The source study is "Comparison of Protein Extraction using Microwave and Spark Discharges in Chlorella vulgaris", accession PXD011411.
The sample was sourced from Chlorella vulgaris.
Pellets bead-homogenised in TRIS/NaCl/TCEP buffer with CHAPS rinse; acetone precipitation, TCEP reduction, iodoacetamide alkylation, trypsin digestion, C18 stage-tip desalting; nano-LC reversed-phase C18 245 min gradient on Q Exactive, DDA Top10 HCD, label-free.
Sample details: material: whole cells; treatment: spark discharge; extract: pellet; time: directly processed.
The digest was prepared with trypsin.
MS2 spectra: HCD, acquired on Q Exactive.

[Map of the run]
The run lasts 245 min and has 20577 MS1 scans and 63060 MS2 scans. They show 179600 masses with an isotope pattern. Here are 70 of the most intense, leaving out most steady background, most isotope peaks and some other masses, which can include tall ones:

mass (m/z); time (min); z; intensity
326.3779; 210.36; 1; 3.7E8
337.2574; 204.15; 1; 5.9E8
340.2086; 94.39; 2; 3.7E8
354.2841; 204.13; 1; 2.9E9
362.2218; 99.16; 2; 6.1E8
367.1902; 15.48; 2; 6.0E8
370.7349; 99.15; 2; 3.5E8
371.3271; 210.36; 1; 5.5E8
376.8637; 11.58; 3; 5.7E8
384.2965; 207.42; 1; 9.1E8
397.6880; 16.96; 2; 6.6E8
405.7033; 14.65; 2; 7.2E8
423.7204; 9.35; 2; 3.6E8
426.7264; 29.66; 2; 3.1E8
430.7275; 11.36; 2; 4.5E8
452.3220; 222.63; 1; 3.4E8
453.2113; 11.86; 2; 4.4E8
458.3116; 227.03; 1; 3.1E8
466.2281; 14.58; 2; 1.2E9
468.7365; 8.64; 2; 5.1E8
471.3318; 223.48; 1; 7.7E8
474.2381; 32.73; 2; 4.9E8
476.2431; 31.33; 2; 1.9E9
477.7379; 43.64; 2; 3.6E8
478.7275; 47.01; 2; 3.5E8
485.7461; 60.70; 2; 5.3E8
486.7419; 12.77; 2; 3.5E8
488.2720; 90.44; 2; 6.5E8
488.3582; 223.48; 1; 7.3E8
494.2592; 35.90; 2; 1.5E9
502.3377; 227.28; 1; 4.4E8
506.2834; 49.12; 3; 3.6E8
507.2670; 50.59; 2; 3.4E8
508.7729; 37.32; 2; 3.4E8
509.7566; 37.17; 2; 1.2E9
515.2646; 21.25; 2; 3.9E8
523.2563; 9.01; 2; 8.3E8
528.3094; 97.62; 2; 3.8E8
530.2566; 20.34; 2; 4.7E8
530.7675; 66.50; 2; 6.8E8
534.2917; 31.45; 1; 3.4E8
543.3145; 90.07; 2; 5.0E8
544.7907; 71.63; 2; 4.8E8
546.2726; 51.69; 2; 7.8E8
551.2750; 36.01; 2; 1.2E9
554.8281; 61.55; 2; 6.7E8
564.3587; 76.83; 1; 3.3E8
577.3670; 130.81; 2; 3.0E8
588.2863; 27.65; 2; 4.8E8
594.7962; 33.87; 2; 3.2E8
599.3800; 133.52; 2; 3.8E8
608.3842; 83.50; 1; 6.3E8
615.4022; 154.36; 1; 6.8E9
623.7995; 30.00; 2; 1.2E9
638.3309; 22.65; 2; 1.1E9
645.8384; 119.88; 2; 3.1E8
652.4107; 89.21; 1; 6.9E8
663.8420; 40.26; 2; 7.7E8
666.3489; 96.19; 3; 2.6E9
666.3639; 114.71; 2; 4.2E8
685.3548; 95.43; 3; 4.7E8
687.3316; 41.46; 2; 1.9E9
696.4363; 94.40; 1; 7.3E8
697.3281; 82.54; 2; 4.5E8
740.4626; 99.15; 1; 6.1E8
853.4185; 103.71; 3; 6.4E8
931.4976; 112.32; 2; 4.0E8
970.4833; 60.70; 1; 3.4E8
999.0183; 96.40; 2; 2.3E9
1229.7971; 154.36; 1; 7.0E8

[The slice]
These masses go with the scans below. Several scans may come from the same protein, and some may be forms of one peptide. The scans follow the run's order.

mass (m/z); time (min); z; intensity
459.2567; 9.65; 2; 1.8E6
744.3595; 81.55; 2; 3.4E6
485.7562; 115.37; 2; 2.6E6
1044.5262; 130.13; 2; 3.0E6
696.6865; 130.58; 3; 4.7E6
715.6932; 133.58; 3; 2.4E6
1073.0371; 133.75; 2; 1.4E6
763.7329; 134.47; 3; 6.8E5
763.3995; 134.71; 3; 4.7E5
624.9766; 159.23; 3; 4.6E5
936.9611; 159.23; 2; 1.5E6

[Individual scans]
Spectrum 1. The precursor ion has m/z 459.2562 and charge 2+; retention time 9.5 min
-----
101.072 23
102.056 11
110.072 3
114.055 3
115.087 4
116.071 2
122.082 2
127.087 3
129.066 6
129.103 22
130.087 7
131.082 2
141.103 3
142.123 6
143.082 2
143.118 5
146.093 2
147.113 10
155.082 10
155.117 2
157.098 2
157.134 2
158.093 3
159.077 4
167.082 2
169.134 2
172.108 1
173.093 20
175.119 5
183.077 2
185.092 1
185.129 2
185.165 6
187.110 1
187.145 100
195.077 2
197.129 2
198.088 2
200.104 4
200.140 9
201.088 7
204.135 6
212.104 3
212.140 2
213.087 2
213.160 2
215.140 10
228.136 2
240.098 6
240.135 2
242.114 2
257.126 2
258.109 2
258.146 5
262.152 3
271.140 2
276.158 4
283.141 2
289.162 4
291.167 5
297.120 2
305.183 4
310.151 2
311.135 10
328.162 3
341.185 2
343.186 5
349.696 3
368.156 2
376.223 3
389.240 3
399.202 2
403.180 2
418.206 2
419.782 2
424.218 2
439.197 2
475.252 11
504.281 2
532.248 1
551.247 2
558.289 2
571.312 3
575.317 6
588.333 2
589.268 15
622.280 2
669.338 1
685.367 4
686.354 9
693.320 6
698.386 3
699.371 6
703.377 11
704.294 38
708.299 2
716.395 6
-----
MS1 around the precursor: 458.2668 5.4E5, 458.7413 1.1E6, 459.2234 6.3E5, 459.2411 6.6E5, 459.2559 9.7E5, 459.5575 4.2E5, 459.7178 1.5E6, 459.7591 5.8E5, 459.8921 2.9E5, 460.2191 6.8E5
Best candidate: TIQAQATGK, probability 99%
Fragment annotation: 101.07 (immonium Q), 129.10 (y1-18), 130.09 (y1-17), 147.11 (y1), 187.11 (y2-17), 187.15 (a2), 197.13 (b2-18), 204.14 (y2), 215.14 (b2), 271.14 (AQA internal), 305.18 (y3), 328.16 (QAQ internal), 343.19 (y7-18^2), 376.22 (y4), 399.20 (QAQA internal), 504.28 (y5), 558.29 (y6-17), 575.32 (y6), 685.37 (y7-18), 686.35 (y7-17), 703.38 (y7)

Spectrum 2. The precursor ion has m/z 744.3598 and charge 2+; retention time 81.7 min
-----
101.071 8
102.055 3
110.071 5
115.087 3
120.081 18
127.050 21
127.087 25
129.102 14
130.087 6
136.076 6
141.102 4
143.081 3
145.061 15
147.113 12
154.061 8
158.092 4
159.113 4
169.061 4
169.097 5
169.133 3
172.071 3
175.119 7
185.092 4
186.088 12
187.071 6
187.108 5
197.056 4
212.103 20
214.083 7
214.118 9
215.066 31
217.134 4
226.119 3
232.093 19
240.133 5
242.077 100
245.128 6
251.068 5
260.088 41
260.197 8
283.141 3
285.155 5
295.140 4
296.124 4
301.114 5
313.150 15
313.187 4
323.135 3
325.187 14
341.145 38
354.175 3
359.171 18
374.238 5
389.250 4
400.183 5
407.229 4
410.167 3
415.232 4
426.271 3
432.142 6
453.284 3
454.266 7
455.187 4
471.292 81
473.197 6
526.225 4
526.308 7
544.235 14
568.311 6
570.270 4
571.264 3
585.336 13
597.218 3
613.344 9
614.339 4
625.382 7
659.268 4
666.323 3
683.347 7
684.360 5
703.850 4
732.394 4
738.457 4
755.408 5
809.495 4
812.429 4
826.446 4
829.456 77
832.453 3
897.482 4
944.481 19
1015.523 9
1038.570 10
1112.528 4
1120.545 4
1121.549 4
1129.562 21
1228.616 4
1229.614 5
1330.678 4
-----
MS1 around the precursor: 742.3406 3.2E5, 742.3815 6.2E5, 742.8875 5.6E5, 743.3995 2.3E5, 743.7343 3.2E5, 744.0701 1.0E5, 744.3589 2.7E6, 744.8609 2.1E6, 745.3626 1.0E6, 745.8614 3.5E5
Best candidate: [Carbamidomethyl]-DSVNADPFNPNLK, probability 65% or D[Carbamidomethyl]SVNADPFNPNLK, probability 5%
The site of the modification is ambiguous.
Fragment annotation (best match): 120.08 (immonium F), 129.10 (y1-18), 130.09 (y1-17), 145.06 (a1), 147.11 (y1), 158.09 (NA-28 internal), 159.11 (SV-28 internal), 169.10 (SV-18 internal), 186.09 (NA internal), 187.07 (AD internal), 187.11 (SV internal), 212.10 (NP internal), 214.12 (VN internal), 217.13 (PF-28 internal), 232.09 (a2), 242.08 (b2-18), 245.13 (PF internal), 260.09 (b2), 260.20 (y2), 285.16 (VNA internal), 301.11 (NAD internal), 325.19 (PNL internal), 341.15 (b3-18), 359.17 (PFN internal), 374.24 (y3), 400.18 (VNAD internal), 415.23 (y7^2), 453.28 (y4-18), 454.27 (y4-17), 455.19 (b4-18), 471.29 (y4), 473.20 (b4), 526.23 (b5-18), 544.24 (b5), 568.31 (y5-17), 570.27 (PFNPN internal), 585.34 (y5), 659.27 (b6), 683.35 (PFNPNL internal), 732.39 (y6), 812.43 (y7-17), 829.46 (y7), 944.48 (y8), 1015.52 (y9), 1112.53 (y10-17), 1129.56 (y10)

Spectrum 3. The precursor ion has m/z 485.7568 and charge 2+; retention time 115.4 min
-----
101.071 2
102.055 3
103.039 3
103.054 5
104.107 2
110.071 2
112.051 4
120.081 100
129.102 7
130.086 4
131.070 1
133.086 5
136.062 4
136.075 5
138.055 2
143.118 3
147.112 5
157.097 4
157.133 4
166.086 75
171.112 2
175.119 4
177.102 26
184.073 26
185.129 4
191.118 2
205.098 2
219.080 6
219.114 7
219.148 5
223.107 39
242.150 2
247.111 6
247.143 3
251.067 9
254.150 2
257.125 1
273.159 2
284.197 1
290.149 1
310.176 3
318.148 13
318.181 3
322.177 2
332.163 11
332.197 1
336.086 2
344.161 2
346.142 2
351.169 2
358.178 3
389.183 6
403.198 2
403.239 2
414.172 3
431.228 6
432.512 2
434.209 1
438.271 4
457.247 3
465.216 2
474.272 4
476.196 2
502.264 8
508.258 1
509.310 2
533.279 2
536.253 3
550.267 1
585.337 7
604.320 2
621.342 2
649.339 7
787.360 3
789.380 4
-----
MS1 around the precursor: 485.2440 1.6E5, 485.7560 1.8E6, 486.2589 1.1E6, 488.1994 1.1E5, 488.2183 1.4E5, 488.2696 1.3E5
Best candidate: LAM[Oxidation]VAFVGF, probability 99%
Fragment annotation: 120.08 (immonium F), 129.10 (VG-28 internal), 143.12 (VA-28 internal), 157.10 (VG internal), 157.13 (a2), 166.09 (y1), 171.11 (VA internal), 185.13 (b2), 191.12 (AF-28 internal), 205.10 (y2-18), 219.08 (AM[Oxidation] internal), 219.11 (AF internal), 219.15 (FV-28 internal), 223.11 (y2), 247.11 (M[Oxidation]V internal), 247.14 (FV internal), 318.15 (AM[Oxidation]V internal), 318.18 (VAF internal), 322.18 (y3), 332.16 (b3), 389.18 (AM[Oxidation]VA internal), 403.24 (a4), 431.23 (b4), 438.27 (b5-64), 465.22 (M[Oxidation]VAF internal), 474.27 (a5), 502.26 (b5), 585.34 (b6-64), 621.34 (a6), 649.34 (b6)

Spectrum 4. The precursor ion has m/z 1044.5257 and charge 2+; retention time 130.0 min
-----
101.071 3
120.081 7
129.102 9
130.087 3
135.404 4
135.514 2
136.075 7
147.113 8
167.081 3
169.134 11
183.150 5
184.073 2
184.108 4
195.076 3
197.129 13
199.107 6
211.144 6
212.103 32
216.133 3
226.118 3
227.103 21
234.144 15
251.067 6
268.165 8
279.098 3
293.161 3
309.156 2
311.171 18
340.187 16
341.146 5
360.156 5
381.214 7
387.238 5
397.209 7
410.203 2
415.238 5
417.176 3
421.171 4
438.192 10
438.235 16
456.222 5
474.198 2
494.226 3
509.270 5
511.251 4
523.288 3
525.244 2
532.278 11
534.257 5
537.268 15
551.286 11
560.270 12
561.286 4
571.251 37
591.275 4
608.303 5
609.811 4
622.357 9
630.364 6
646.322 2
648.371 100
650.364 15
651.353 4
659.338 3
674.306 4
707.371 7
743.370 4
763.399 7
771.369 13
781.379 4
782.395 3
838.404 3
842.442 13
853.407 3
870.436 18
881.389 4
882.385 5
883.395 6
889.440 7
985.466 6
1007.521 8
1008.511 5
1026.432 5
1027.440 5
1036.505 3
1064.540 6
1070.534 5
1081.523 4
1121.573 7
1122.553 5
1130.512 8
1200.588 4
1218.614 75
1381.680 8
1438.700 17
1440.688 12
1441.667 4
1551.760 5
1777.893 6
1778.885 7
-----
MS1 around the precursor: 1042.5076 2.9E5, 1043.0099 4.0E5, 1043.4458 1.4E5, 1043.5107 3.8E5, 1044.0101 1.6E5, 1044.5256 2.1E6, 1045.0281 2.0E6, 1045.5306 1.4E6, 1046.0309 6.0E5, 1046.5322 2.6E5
Best candidate: VPNPELGYPGGPFDPLGFSK, probability 99%
Fragment annotation: 120.08 (immonium F), 129.10 (y1-18), 130.09 (y1-17), 136.08 (immonium Y), 147.11 (y1), 169.13 (a2), 183.15 (PL-28 internal), 184.11 (PN-28 internal), 197.13 (b2), 199.11 (PE-28 internal), 211.14 (PL internal), 212.10 (PN internal), 216.13 (y2-18), 227.10 (PE internal), 234.14 (y2), 268.17 (PLG internal), 293.16 (b3-18), 309.16 (PNP internal), 311.17 (b3), 340.19 (PEL internal), 341.15 (NPE internal), 360.16 (PFD internal), 381.21 (y3), 397.21 (PELG internal), 417.18 (GPFD internal), 438.24 (y4), 456.22 (PGGPF internal), 509.27 (a5), 537.27 (b5), 551.29 (PNPEL internal), 560.27 (PELGY internal), 561.29 (y11^2), 571.25 (PGGPFD internal), 608.30 (PNPELG internal), 609.81 (y12^2), 630.36 (y6-18), 648.37 (y6), 707.37 (b7), 763.40 (y7), 842.44 (a8), 853.41 (b8-17), 870.44 (b8), 889.44 (y17^2), 1007.52 (y9), 1064.54 (y10), 1081.52 (b11), 1121.57 (y11), 1218.61 (y12), 1381.68 (y13), 1438.70 (y14), 1440.69 (b14), 1777.89 (y17), 1778.89 (y17 iso1)

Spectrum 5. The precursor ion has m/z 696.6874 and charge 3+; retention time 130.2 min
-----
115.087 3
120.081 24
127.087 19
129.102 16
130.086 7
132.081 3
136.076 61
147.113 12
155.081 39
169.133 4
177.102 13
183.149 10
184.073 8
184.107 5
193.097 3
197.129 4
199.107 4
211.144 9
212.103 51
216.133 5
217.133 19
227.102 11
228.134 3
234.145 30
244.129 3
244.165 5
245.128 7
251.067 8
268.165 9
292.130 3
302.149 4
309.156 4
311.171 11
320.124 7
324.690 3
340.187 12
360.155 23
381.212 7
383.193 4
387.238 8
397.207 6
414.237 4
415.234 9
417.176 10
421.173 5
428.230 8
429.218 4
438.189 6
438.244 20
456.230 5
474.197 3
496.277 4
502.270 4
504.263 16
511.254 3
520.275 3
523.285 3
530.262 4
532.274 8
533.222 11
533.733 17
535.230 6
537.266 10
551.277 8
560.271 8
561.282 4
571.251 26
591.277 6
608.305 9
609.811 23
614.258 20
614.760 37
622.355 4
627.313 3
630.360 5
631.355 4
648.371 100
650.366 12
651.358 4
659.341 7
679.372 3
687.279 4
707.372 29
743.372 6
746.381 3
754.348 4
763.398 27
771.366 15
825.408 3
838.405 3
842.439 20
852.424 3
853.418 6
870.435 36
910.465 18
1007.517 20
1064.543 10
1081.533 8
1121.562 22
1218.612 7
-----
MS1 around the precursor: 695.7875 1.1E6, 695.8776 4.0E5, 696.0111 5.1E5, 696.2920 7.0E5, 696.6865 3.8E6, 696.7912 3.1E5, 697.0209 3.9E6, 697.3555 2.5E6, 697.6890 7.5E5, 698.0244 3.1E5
The same neutral mass as scan 4, in a different charge state and at about the same time. Recurring here: scan 4's y6, y7, y9, y10, y11, y11^2, y12 and y12^2.
Best candidate: VPNPELGYPGGPFDPLGFSK, probability 99%
Fragment annotation: 120.08 (immonium F), 127.09 (PG-28 internal), 129.10 (y1-18), 130.09 (y1-17), 136.08 (immonium Y), 147.11 (y1), 155.08 (PG internal), 169.13 (a2), 183.15 (PL-28 internal), 184.11 (PN-28 internal), 197.13 (b2), 199.11 (PE-28 internal), 211.14 (PL internal), 212.10 (PN internal), 216.13 (y2-18), 217.13 (PF-28 internal), 227.10 (PE internal), 234.15 (y2), 245.13 (PF internal), 268.17 (PLG internal), 292.13 (GFS internal), 302.15 (GPF internal), 309.16 (PNP internal), 311.17 (b3), 324.69 (y6^2), 340.19 (PEL internal), 360.16 (PFD internal), 381.21 (y3), 383.19 (DPLG internal), 397.21 (PELG internal), 415.23 (PLGF internal), 417.18 (GPFD internal), 504.26 (y9^2), 537.27 (b5), 560.27 (PELGY internal), 561.28 (y11^2), 571.25 (PGGPFD internal), 608.31 (PNPELG internal), 609.81 (y12^2), 627.31 (PFDPLG internal), 630.36 (y6-18), 648.37 (y6), 679.37 (a7), 707.37 (b7), 763.40 (y7), 842.44 (a8), 852.42 (b8-18), 870.44 (b8), 910.47 (y8), 1007.52 (y9), 1064.54 (y10), 1081.53 (b11), 1121.56 (y11), 1218.61 (y12)

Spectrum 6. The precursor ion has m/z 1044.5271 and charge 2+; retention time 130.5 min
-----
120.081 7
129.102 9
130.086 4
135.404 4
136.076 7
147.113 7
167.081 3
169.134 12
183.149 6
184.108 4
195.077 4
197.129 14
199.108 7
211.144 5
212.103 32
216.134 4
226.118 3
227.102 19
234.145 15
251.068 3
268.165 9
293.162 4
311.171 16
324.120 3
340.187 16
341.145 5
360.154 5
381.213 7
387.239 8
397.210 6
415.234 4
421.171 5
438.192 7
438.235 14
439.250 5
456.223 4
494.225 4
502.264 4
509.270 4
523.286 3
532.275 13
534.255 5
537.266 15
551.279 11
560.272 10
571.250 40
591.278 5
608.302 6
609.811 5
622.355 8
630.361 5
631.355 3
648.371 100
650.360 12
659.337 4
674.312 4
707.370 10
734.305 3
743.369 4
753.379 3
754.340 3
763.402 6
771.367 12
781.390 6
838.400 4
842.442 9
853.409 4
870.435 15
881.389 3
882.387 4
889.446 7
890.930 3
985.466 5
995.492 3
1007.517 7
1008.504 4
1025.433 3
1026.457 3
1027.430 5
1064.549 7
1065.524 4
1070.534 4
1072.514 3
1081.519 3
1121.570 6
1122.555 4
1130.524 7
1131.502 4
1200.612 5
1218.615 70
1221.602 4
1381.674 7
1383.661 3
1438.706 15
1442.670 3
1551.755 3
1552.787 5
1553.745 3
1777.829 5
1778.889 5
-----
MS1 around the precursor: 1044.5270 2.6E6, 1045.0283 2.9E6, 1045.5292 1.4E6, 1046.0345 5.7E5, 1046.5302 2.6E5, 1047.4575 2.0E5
The same neutral mass as scan 5, in a different charge state and at about the same time. Shared peaks include scan 5's y3, y6, y7, y9, y10, y11, y12 and y12^2.
Best candidate: VPNPELGYPGGPFDPLGFSK, probability 99%
Fragment annotation: 120.08 (immonium F), 129.10 (y1-18), 130.09 (y1-17), 136.08 (immonium Y), 147.11 (y1), 169.13 (a2), 183.15 (PL-28 internal), 184.11 (PN-28 internal), 197.13 (b2), 199.11 (PE-28 internal), 211.14 (PL internal), 212.10 (PN internal), 216.13 (y2-18), 227.10 (PE internal), 234.15 (y2), 268.17 (PLG internal), 293.16 (b3-18), 311.17 (b3), 340.19 (PEL internal), 341.15 (NPE internal), 360.15 (PFD internal), 381.21 (y3), 397.21 (PELG internal), 415.23 (PLGF internal), 438.24 (y4), 456.22 (PGGPF internal), 502.26 (PLGFS internal), 509.27 (a5), 537.27 (b5), 551.28 (PNPEL internal), 560.27 (PELGY internal), 571.25 (PGGPFD internal), 608.30 (PNPELG internal), 609.81 (y12^2), 622.36 (a6), 630.36 (y6-18), 648.37 (y6), 650.36 (b6), 707.37 (b7), 763.40 (y7), 842.44 (a8), 853.41 (b8-17), 870.44 (b8), 889.45 (y17^2), 1007.52 (y9), 1064.55 (y10), 1081.52 (b11), 1121.57 (y11), 1200.61 (y12-18), 1218.62 (y12), 1381.67 (y13), 1438.71 (y14)

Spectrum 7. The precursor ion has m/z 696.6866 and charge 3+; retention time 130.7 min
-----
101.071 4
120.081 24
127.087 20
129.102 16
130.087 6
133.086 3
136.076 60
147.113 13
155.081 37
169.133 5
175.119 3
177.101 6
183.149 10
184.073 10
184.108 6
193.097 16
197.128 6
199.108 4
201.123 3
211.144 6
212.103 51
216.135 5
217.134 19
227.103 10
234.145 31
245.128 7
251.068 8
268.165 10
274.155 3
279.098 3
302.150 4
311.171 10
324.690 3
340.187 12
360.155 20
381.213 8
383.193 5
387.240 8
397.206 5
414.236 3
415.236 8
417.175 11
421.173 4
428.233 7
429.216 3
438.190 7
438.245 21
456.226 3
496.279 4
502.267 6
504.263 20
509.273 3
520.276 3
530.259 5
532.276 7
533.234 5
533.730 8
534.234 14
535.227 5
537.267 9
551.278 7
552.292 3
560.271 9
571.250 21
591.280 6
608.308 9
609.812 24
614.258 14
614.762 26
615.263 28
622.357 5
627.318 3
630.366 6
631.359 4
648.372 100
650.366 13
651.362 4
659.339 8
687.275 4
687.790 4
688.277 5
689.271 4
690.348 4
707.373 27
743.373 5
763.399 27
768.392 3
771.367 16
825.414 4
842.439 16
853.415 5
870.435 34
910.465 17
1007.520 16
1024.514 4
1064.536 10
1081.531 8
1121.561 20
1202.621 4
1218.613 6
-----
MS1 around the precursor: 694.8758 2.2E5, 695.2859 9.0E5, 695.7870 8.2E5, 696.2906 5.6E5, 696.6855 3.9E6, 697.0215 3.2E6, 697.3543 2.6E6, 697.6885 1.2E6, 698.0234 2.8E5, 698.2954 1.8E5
The same neutral mass as scan 4, in a different charge state. Recurring here: that scan's y3, y6, y7, y9, y10, y11, y12 and y12^2.
Best candidate: VPNPELGYPGGPFDPLGFSK, probability 99%
Fragment annotation: 120.08 (immonium F), 127.09 (PG-28 internal), 129.10 (y1-18), 130.09 (y1-17), 136.08 (immonium Y), 147.11 (y1), 155.08 (PG internal), 169.13 (a2), 183.15 (PL-28 internal), 184.11 (PN-28 internal), 197.13 (b2), 199.11 (PE-28 internal), 211.14 (PL internal), 212.10 (PN internal), 216.14 (y2-18), 217.13 (PF-28 internal), 227.10 (PE internal), 234.15 (y2), 245.13 (PF internal), 268.17 (PLG internal), 302.15 (GPF internal), 311.17 (b3), 324.69 (y6^2), 340.19 (PEL internal), 360.16 (PFD internal), 381.21 (y3), 383.19 (DPLG internal), 397.21 (PELG internal), 415.24 (PLGF internal), 417.18 (GPFD internal), 456.23 (PGGPF internal), 502.27 (PLGFS internal), 504.26 (y9^2), 509.27 (a5), 537.27 (b5), 551.28 (PNPEL internal), 560.27 (PELGY internal), 571.25 (PGGPFD internal), 608.31 (PNPELG internal), 609.81 (y12^2), 627.32 (PFDPLG internal), 630.37 (y6-18), 648.37 (y6), 690.35 (b7-17), 707.37 (b7), 763.40 (y7), 842.44 (a8), 853.42 (b8-17), 870.44 (b8), 910.47 (y8), 1007.52 (y9), 1024.51 (b10), 1064.54 (y10), 1081.53 (b11), 1121.56 (y11), 1218.61 (y12)

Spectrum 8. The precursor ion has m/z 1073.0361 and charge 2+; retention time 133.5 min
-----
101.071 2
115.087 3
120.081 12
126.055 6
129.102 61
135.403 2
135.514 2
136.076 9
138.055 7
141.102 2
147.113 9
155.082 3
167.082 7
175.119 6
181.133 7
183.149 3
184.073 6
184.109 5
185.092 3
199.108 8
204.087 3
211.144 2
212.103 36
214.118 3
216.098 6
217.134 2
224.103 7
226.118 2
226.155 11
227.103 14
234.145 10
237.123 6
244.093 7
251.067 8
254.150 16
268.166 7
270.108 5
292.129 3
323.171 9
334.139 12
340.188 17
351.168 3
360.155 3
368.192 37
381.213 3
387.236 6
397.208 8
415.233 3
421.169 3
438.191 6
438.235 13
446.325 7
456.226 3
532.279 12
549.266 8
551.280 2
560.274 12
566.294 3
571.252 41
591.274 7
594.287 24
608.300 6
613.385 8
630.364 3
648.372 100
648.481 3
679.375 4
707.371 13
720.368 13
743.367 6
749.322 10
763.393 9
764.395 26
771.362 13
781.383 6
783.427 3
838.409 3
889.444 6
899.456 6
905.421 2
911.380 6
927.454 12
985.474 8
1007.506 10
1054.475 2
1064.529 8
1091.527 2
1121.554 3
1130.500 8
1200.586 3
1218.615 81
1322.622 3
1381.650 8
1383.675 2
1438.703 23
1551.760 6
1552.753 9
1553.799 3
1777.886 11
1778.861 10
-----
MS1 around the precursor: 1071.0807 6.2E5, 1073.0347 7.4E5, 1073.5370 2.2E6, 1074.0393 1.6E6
Against scan 5, this peptide measures about 57.02 Da heavier. Shared peaks include that scan's y1, y2, y3, y6, y7, y11 and y12. Moved by the same mass: that scan's b2 to 254.15, b3 to 368.19, b5 to 594.29, b7 to 764.40, b8 to 927.45.
Best candidate: [Carbamidomethyl]-VPNPELGYPGGPFDPLGFSK, probability 75%
Fragment annotation: 120.08 (immonium F), 129.10 (a1), 136.08 (immonium Y), 147.11 (y1), 155.08 (PG internal), 183.15 (PL-28 internal), 184.11 (PN-28 internal), 199.11 (PE-28 internal), 211.14 (PL internal), 212.10 (PN internal), 226.16 (a2), 227.10 (PE internal), 234.15 (y2), 254.15 (b2), 268.17 (PLG internal), 292.13 (GFS internal), 340.19 (PEL internal), 351.17 (b3-17), 360.16 (PFD internal), 368.19 (b3), 381.21 (y3), 397.21 (PELG internal), 415.23 (PLGF internal), 438.24 (y4), 456.23 (PGGPF internal), 551.28 (PNPEL internal), 560.27 (PELGY internal), 566.29 (a5), 571.25 (PGGPFD internal), 594.29 (b5), 608.30 (PNPELG internal), 630.36 (y6-18), 648.37 (y6), 679.38 (a6), 707.37 (b6), 763.39 (y7), 764.40 (b7), 889.44 (y17^2), 899.46 (a8), 927.45 (b8), 1121.55 (y11), 1218.62 (y12), 1438.70 (y14), 1777.89 (y17)

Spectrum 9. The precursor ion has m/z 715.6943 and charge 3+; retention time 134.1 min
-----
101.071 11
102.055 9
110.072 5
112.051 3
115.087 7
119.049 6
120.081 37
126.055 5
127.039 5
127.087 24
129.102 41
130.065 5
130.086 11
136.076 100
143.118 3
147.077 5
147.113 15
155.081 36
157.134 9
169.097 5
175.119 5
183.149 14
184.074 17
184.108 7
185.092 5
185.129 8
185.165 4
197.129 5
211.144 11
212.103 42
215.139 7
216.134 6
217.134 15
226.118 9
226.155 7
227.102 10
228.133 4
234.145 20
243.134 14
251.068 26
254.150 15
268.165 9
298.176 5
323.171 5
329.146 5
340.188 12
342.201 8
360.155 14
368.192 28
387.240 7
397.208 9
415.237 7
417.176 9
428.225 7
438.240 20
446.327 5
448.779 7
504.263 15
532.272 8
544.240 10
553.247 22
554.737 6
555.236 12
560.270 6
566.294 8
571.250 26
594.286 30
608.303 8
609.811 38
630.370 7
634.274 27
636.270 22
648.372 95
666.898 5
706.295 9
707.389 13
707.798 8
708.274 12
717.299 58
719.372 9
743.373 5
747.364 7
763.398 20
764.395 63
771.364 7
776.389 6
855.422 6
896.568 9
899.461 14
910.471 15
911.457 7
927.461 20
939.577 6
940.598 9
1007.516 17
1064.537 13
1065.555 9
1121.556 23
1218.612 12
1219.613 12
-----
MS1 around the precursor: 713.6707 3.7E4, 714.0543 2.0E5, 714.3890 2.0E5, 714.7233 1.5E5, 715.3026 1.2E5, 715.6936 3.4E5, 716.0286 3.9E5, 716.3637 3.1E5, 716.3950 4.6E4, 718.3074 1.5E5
Compared with scan 5, this peptide measures about 57.02 Da heavier. The peaks in common include that scan's y7, y8, y9, y9^2, y10, y11, y12 and y12^2. Shifted by that mass: scan 5's b2 to 254.15, b3 to 368.19, b5 to 594.29, b7 to 764.40, b8 to 927.46.
Best candidate: [Carbamidomethyl]-VPNPELGYPGGPFDPLGFSK, probability 65%
Fragment annotation: 102.06 (immonium E), 120.08 (immonium F), 127.09 (PG-28 internal), 129.10 (a1), 130.09 (y1-17), 136.08 (immonium Y), 147.11 (y1), 155.08 (PG internal), 183.15 (PL-28 internal), 184.11 (PN-28 internal), 211.14 (PL internal), 212.10 (PN internal), 215.14 (EL-28 internal), 216.13 (y2-18), 226.16 (a2), 227.10 (PE internal), 234.15 (y2), 243.13 (EL internal), 254.15 (b2), 268.17 (PLG internal), 340.19 (PEL internal), 360.16 (PFD internal), 368.19 (b3), 397.21 (PELG internal), 415.24 (PLGF internal), 417.18 (GPFD internal), 438.24 (y4), 504.26 (y9^2), 560.27 (PELGY internal), 566.29 (a5), 571.25 (PGGPFD internal), 594.29 (b5), 608.30 (PNPELG internal), 609.81 (y12^2), 648.37 (y6), 747.36 (b7-17), 763.40 (y7), 764.40 (b7), 776.39 (y15^2), 899.46 (a8), 910.47 (y8), 927.46 (b8), 1007.52 (y9), 1064.54 (y10), 1121.56 (y11), 1218.61 (y12), 1219.61 (y12 iso1)

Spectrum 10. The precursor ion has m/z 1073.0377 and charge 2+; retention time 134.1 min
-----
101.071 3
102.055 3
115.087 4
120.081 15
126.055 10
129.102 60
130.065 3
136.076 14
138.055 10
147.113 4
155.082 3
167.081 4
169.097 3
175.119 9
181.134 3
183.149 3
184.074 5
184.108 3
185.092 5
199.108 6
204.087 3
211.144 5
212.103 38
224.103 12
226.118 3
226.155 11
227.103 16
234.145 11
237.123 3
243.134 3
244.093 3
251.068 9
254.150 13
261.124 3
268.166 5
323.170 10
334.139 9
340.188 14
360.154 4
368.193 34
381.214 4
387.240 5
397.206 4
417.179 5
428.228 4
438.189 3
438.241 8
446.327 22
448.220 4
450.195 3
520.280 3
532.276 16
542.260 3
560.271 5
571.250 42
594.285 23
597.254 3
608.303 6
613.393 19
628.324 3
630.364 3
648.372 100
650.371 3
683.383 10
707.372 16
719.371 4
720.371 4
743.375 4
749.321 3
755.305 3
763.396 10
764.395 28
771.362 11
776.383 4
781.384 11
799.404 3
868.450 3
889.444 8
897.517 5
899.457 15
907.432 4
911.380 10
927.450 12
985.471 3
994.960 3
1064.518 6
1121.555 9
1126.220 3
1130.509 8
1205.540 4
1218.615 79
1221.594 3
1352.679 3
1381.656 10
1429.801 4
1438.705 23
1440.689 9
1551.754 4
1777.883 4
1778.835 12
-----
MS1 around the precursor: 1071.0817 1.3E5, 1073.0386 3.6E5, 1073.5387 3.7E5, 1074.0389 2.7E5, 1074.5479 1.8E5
Compared with scan 5, this peptide measures about 57.02 Da heavier. Shared peaks include scan 5's y1, y2, y3, y6, y7, y11 and y12. Shifted by that mass: that scan's b2 to 254.15, b3 to 368.19, b5 to 594.29, b7 to 764.40, b8 to 927.45.
Best candidate: [Carbamidomethyl]-VPNPELGYPGGPFDPLGFSK, probability 75%
Fragment annotation: 102.06 (immonium E), 120.08 (immonium F), 129.10 (a1), 136.08 (immonium Y), 147.11 (y1), 155.08 (PG internal), 183.15 (PL-28 internal), 184.11 (PN-28 internal), 199.11 (PE-28 internal), 211.14 (PL internal), 212.10 (PN internal), 226.16 (a2), 227.10 (PE internal), 234.15 (y2), 243.13 (EL internal), 254.15 (b2), 261.12 (YP internal), 268.17 (PLG internal), 340.19 (PEL internal), 360.15 (PFD internal), 368.19 (b3), 381.21 (y3), 397.21 (PELG internal), 417.18 (GPFD internal), 438.24 (y4), 448.22 (b4-17), 560.27 (PELGY internal), 571.25 (PGGPFD internal), 594.29 (b5), 608.30 (PNPELG internal), 630.36 (y6-18), 648.37 (y6), 707.37 (b6), 763.40 (y7), 764.40 (b7), 776.38 (y15^2), 889.44 (y17^2), 899.46 (a8), 927.45 (b8), 1064.52 (p-17^2), 1121.56 (y11), 1218.62 (y12), 1438.71 (y14), 1777.88 (y17)

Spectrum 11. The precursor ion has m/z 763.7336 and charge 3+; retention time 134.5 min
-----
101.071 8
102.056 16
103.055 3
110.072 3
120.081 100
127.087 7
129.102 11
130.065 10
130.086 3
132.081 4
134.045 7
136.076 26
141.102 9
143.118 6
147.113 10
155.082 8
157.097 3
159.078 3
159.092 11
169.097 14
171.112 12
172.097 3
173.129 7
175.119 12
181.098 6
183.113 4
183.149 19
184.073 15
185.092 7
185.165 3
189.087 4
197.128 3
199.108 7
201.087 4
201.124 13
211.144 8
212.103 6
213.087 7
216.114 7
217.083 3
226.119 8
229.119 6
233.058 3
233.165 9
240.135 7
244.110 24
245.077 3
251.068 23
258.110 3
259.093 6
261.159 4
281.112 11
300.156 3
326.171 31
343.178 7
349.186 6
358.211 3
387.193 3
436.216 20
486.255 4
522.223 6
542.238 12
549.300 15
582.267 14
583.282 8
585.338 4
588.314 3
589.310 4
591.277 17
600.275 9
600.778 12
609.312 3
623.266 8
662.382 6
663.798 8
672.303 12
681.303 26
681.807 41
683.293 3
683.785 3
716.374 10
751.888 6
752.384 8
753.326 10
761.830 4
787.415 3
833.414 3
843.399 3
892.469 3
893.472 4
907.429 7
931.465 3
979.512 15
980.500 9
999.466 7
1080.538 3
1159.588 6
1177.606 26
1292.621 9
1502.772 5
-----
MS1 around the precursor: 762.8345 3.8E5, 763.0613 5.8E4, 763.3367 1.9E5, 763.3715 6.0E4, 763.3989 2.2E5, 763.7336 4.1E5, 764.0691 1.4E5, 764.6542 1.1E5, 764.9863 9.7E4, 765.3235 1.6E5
Best candidate: GWVTSIAAPLDPTSETLLSSSR selected as M+1, probability 99%
Fragment annotation: 102.06 (immonium E), 159.09 (immonium W), 175.12 (y1), 216.11 (a2), 244.11 (b2), 343.18 (b3), 349.19 (y3), 436.22 (y4), 549.30 (y5), 589.31 (y11^2), 662.38 (y6), 751.89 (y14^2), 752.38 (y14^2 iso1), 787.42 (y15^2), 892.47 (y8), 893.47 (y8 iso1), 979.51 (y9), 1080.54 (y10), 1159.59 (y11-18), 1177.61 (y11), 1292.62 (y12), 1502.77 (y14)

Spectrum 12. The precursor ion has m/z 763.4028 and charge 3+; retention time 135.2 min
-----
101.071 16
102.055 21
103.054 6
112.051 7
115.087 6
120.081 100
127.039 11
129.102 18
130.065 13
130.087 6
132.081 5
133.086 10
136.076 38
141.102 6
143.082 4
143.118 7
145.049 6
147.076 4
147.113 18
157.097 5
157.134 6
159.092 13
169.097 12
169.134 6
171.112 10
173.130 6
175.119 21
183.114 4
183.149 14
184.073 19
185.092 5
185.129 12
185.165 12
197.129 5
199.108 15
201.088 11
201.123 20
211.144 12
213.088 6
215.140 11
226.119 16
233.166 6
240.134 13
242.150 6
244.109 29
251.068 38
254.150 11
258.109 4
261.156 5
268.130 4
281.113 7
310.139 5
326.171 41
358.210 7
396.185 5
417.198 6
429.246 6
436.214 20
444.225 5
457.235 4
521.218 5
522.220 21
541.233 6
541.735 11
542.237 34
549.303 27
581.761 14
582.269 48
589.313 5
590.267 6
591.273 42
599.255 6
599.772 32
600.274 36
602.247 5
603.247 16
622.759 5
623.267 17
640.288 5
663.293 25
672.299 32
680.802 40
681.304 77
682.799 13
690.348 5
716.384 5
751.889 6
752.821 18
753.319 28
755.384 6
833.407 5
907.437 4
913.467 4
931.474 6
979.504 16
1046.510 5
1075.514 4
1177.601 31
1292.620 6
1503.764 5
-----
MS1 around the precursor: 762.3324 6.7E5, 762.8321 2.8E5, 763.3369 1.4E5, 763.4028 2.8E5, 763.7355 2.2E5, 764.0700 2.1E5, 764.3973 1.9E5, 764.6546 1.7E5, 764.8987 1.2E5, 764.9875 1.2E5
Best candidate: GWVTSIAAPLDPTSETLLSSSR, probability 70%
Fragment annotation: 102.06 (immonium E), 159.09 (immonium W), 175.12 (y1), 244.11 (b2), 436.21 (y4), 444.23 (b4), 549.30 (y5), 589.31 (y11^2), 751.89 (y14^2), 979.50 (y9), 1177.60 (y11), 1292.62 (y12)

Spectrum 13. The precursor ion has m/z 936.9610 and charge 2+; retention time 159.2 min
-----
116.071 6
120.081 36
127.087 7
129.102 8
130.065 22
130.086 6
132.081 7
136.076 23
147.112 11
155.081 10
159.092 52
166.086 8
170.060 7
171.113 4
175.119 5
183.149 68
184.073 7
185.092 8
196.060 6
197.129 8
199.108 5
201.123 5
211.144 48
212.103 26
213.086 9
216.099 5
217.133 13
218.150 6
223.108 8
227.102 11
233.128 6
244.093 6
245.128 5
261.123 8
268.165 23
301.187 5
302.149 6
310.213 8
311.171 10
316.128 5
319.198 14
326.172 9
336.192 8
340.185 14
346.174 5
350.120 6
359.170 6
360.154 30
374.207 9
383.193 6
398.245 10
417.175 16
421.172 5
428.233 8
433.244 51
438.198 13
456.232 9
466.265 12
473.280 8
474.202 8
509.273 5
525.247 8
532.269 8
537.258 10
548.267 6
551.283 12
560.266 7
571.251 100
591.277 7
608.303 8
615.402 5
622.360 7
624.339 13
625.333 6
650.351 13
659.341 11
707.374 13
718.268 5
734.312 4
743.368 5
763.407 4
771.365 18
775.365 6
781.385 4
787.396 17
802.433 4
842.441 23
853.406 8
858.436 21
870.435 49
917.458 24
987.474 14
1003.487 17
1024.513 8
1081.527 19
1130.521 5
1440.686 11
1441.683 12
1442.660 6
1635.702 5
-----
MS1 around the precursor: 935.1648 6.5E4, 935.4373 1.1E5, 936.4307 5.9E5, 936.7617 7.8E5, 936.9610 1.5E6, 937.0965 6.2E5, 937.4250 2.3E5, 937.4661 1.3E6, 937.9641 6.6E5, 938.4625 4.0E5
Against scan 4, the neutral mass is about 215.13 Da lighter. The peaks in common include that scan's b2, b3, b7, b8, b11 and b14. Moved by the same mass: scan 4's y3 to 166.09 (y1 here), y4 to 223.11 (y2 here), y6 to 433.24 (y4 here), y7 to 548.27 (y5 here), y12 to 1003.49 (y10 here).
Best candidate: VPNPELGYPGGPFDPLGF, probability 99%
Fragment annotation: 120.08 (immonium F), 136.08 (immonium Y), 166.09 (y1), 197.13 (b2), 212.10 (PGG internal), 223.11 (y2), 268.17 (PLG internal), 302.15 (GPF internal), 311.17 (b3), 326.17 (DPL internal), 336.19 (y3), 340.19 (PEL internal), 359.17 (GGPF internal), 360.15 (PFD internal), 383.19 (DPLG internal), 417.18 (GPFD internal), 433.24 (y4), 438.20 (PNPE internal), 548.27 (y5), 551.28 (PNPEL internal), 571.25 (PGGPFD internal), 608.30 (PNPELG internal), 622.36 (a6), 650.35 (b6), 707.37 (b7), 842.44 (a8), 853.41 (b8-17), 870.44 (b8), 1003.49 (y10), 1024.51 (b10), 1081.53 (b11), 1440.69 (b14), 1441.68 (b14 iso1)

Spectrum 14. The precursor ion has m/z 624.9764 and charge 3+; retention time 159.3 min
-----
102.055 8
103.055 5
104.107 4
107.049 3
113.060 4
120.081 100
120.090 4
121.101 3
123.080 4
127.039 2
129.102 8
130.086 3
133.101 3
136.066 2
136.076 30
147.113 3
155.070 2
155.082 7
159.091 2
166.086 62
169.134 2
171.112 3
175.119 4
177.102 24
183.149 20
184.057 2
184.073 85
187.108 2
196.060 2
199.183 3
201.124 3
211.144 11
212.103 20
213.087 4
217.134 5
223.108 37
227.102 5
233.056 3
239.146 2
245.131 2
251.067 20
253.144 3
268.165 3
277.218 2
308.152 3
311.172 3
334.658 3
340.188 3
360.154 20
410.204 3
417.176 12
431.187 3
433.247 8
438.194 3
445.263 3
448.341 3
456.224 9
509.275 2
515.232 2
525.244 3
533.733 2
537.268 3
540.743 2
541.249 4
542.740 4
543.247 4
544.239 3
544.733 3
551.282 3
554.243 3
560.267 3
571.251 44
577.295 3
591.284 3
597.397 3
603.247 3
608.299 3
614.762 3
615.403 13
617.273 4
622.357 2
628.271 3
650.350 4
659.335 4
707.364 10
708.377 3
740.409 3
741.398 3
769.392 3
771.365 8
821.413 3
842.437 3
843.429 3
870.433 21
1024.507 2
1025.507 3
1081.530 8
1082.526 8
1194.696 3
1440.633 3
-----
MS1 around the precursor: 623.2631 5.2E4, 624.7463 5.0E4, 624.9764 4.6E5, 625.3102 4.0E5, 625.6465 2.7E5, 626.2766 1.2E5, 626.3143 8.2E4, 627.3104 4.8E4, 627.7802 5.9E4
Same neutral mass as scan 13, in a different charge state and at about the same time. Shared peaks include that scan's b6, b7, b8, b10, b11, y1, y2 and y4.
Best candidate: VPNPELGYPGGPFDPLGF, probability 99%
Fragment annotation: 102.06 (immonium E), 120.08 (immonium F), 136.08 (immonium Y), 166.09 (y1), 169.13 (a2), 212.10 (PGG internal), 223.11 (y2), 268.17 (PLG internal), 311.17 (b3), 340.19 (PEL internal), 360.15 (PFD internal), 417.18 (GPFD internal), 433.25 (y4), 438.19 (PNPE internal), 456.22 (PGGPF internal), 509.28 (a5), 537.27 (b5), 551.28 (PNPEL internal), 560.27 (PELGY internal), 571.25 (PGGPFD internal), 608.30 (PNPELG internal), 622.36 (a6), 650.35 (b6), 707.36 (b7), 842.44 (a8), 870.43 (b8), 1024.51 (b10), 1025.51 (b10 iso1), 1081.53 (b11), 1082.53 (b11 iso1)

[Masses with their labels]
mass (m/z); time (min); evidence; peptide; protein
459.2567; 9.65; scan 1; TIQAQATGK; Chlorophyll a-b binding protein, chloroplastic (A0A9D4TRC3)
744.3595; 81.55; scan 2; [Carbamidomethyl]-DSVNADPFNPNLK (uncertain); Chlorophyll a-b binding protein, chloroplastic (A0A9D4TRC3), if the peptide is right
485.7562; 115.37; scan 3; LAM[Oxidation]VAFVGF; Chlorophyll a-b binding protein, chloroplastic (A0A9D4TRC3)
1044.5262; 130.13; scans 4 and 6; VPNPELGYPGGPFDPLGFSK; Chlorophyll a-b binding protein, chloroplastic (A0A9D4TRC3)
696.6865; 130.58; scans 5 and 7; VPNPELGYPGGPFDPLGFSK; Chlorophyll a-b binding protein, chloroplastic (A0A9D4TRC3)
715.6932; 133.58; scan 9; [Carbamidomethyl]-VPNPELGYPGGPFDPLGFSK (uncertain); Chlorophyll a-b binding protein, chloroplastic (A0A9D4TRC3), if the peptide is right
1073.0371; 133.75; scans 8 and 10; [Carbamidomethyl]-VPNPELGYPGGPFDPLGFSK (uncertain); Chlorophyll a-b binding protein, chloroplastic (A0A9D4TRC3), if the peptide is right
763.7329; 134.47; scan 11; GWVTSIAAPLDPTSETLLSSSR selected as M+1; Uncharacterized protein (A0A9D4TYP1)
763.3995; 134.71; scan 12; GWVTSIAAPLDPTSETLLSSSR (uncertain); Uncharacterized protein (A0A9D4TYP1), if the peptide is right
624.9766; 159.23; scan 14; VPNPELGYPGGPFDPLGF; Chlorophyll a-b binding protein, chloroplastic (A0A9D4TRC3)
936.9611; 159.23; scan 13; VPNPELGYPGGPFDPLGF; Chlorophyll a-b binding protein, chloroplastic (A0A9D4TRC3)

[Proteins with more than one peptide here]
- Scans 1, 3, 4, 5, 6, 7, 13 and 14: 4 peptides of Chlorophyll a-b binding protein, chloroplastic (D9Q98_003933, A0A9D4TRC3). These scans cover residues 163-182 and 198-215 of its 264 residues. Scans 2, 8, 9 and 10 may belong here too.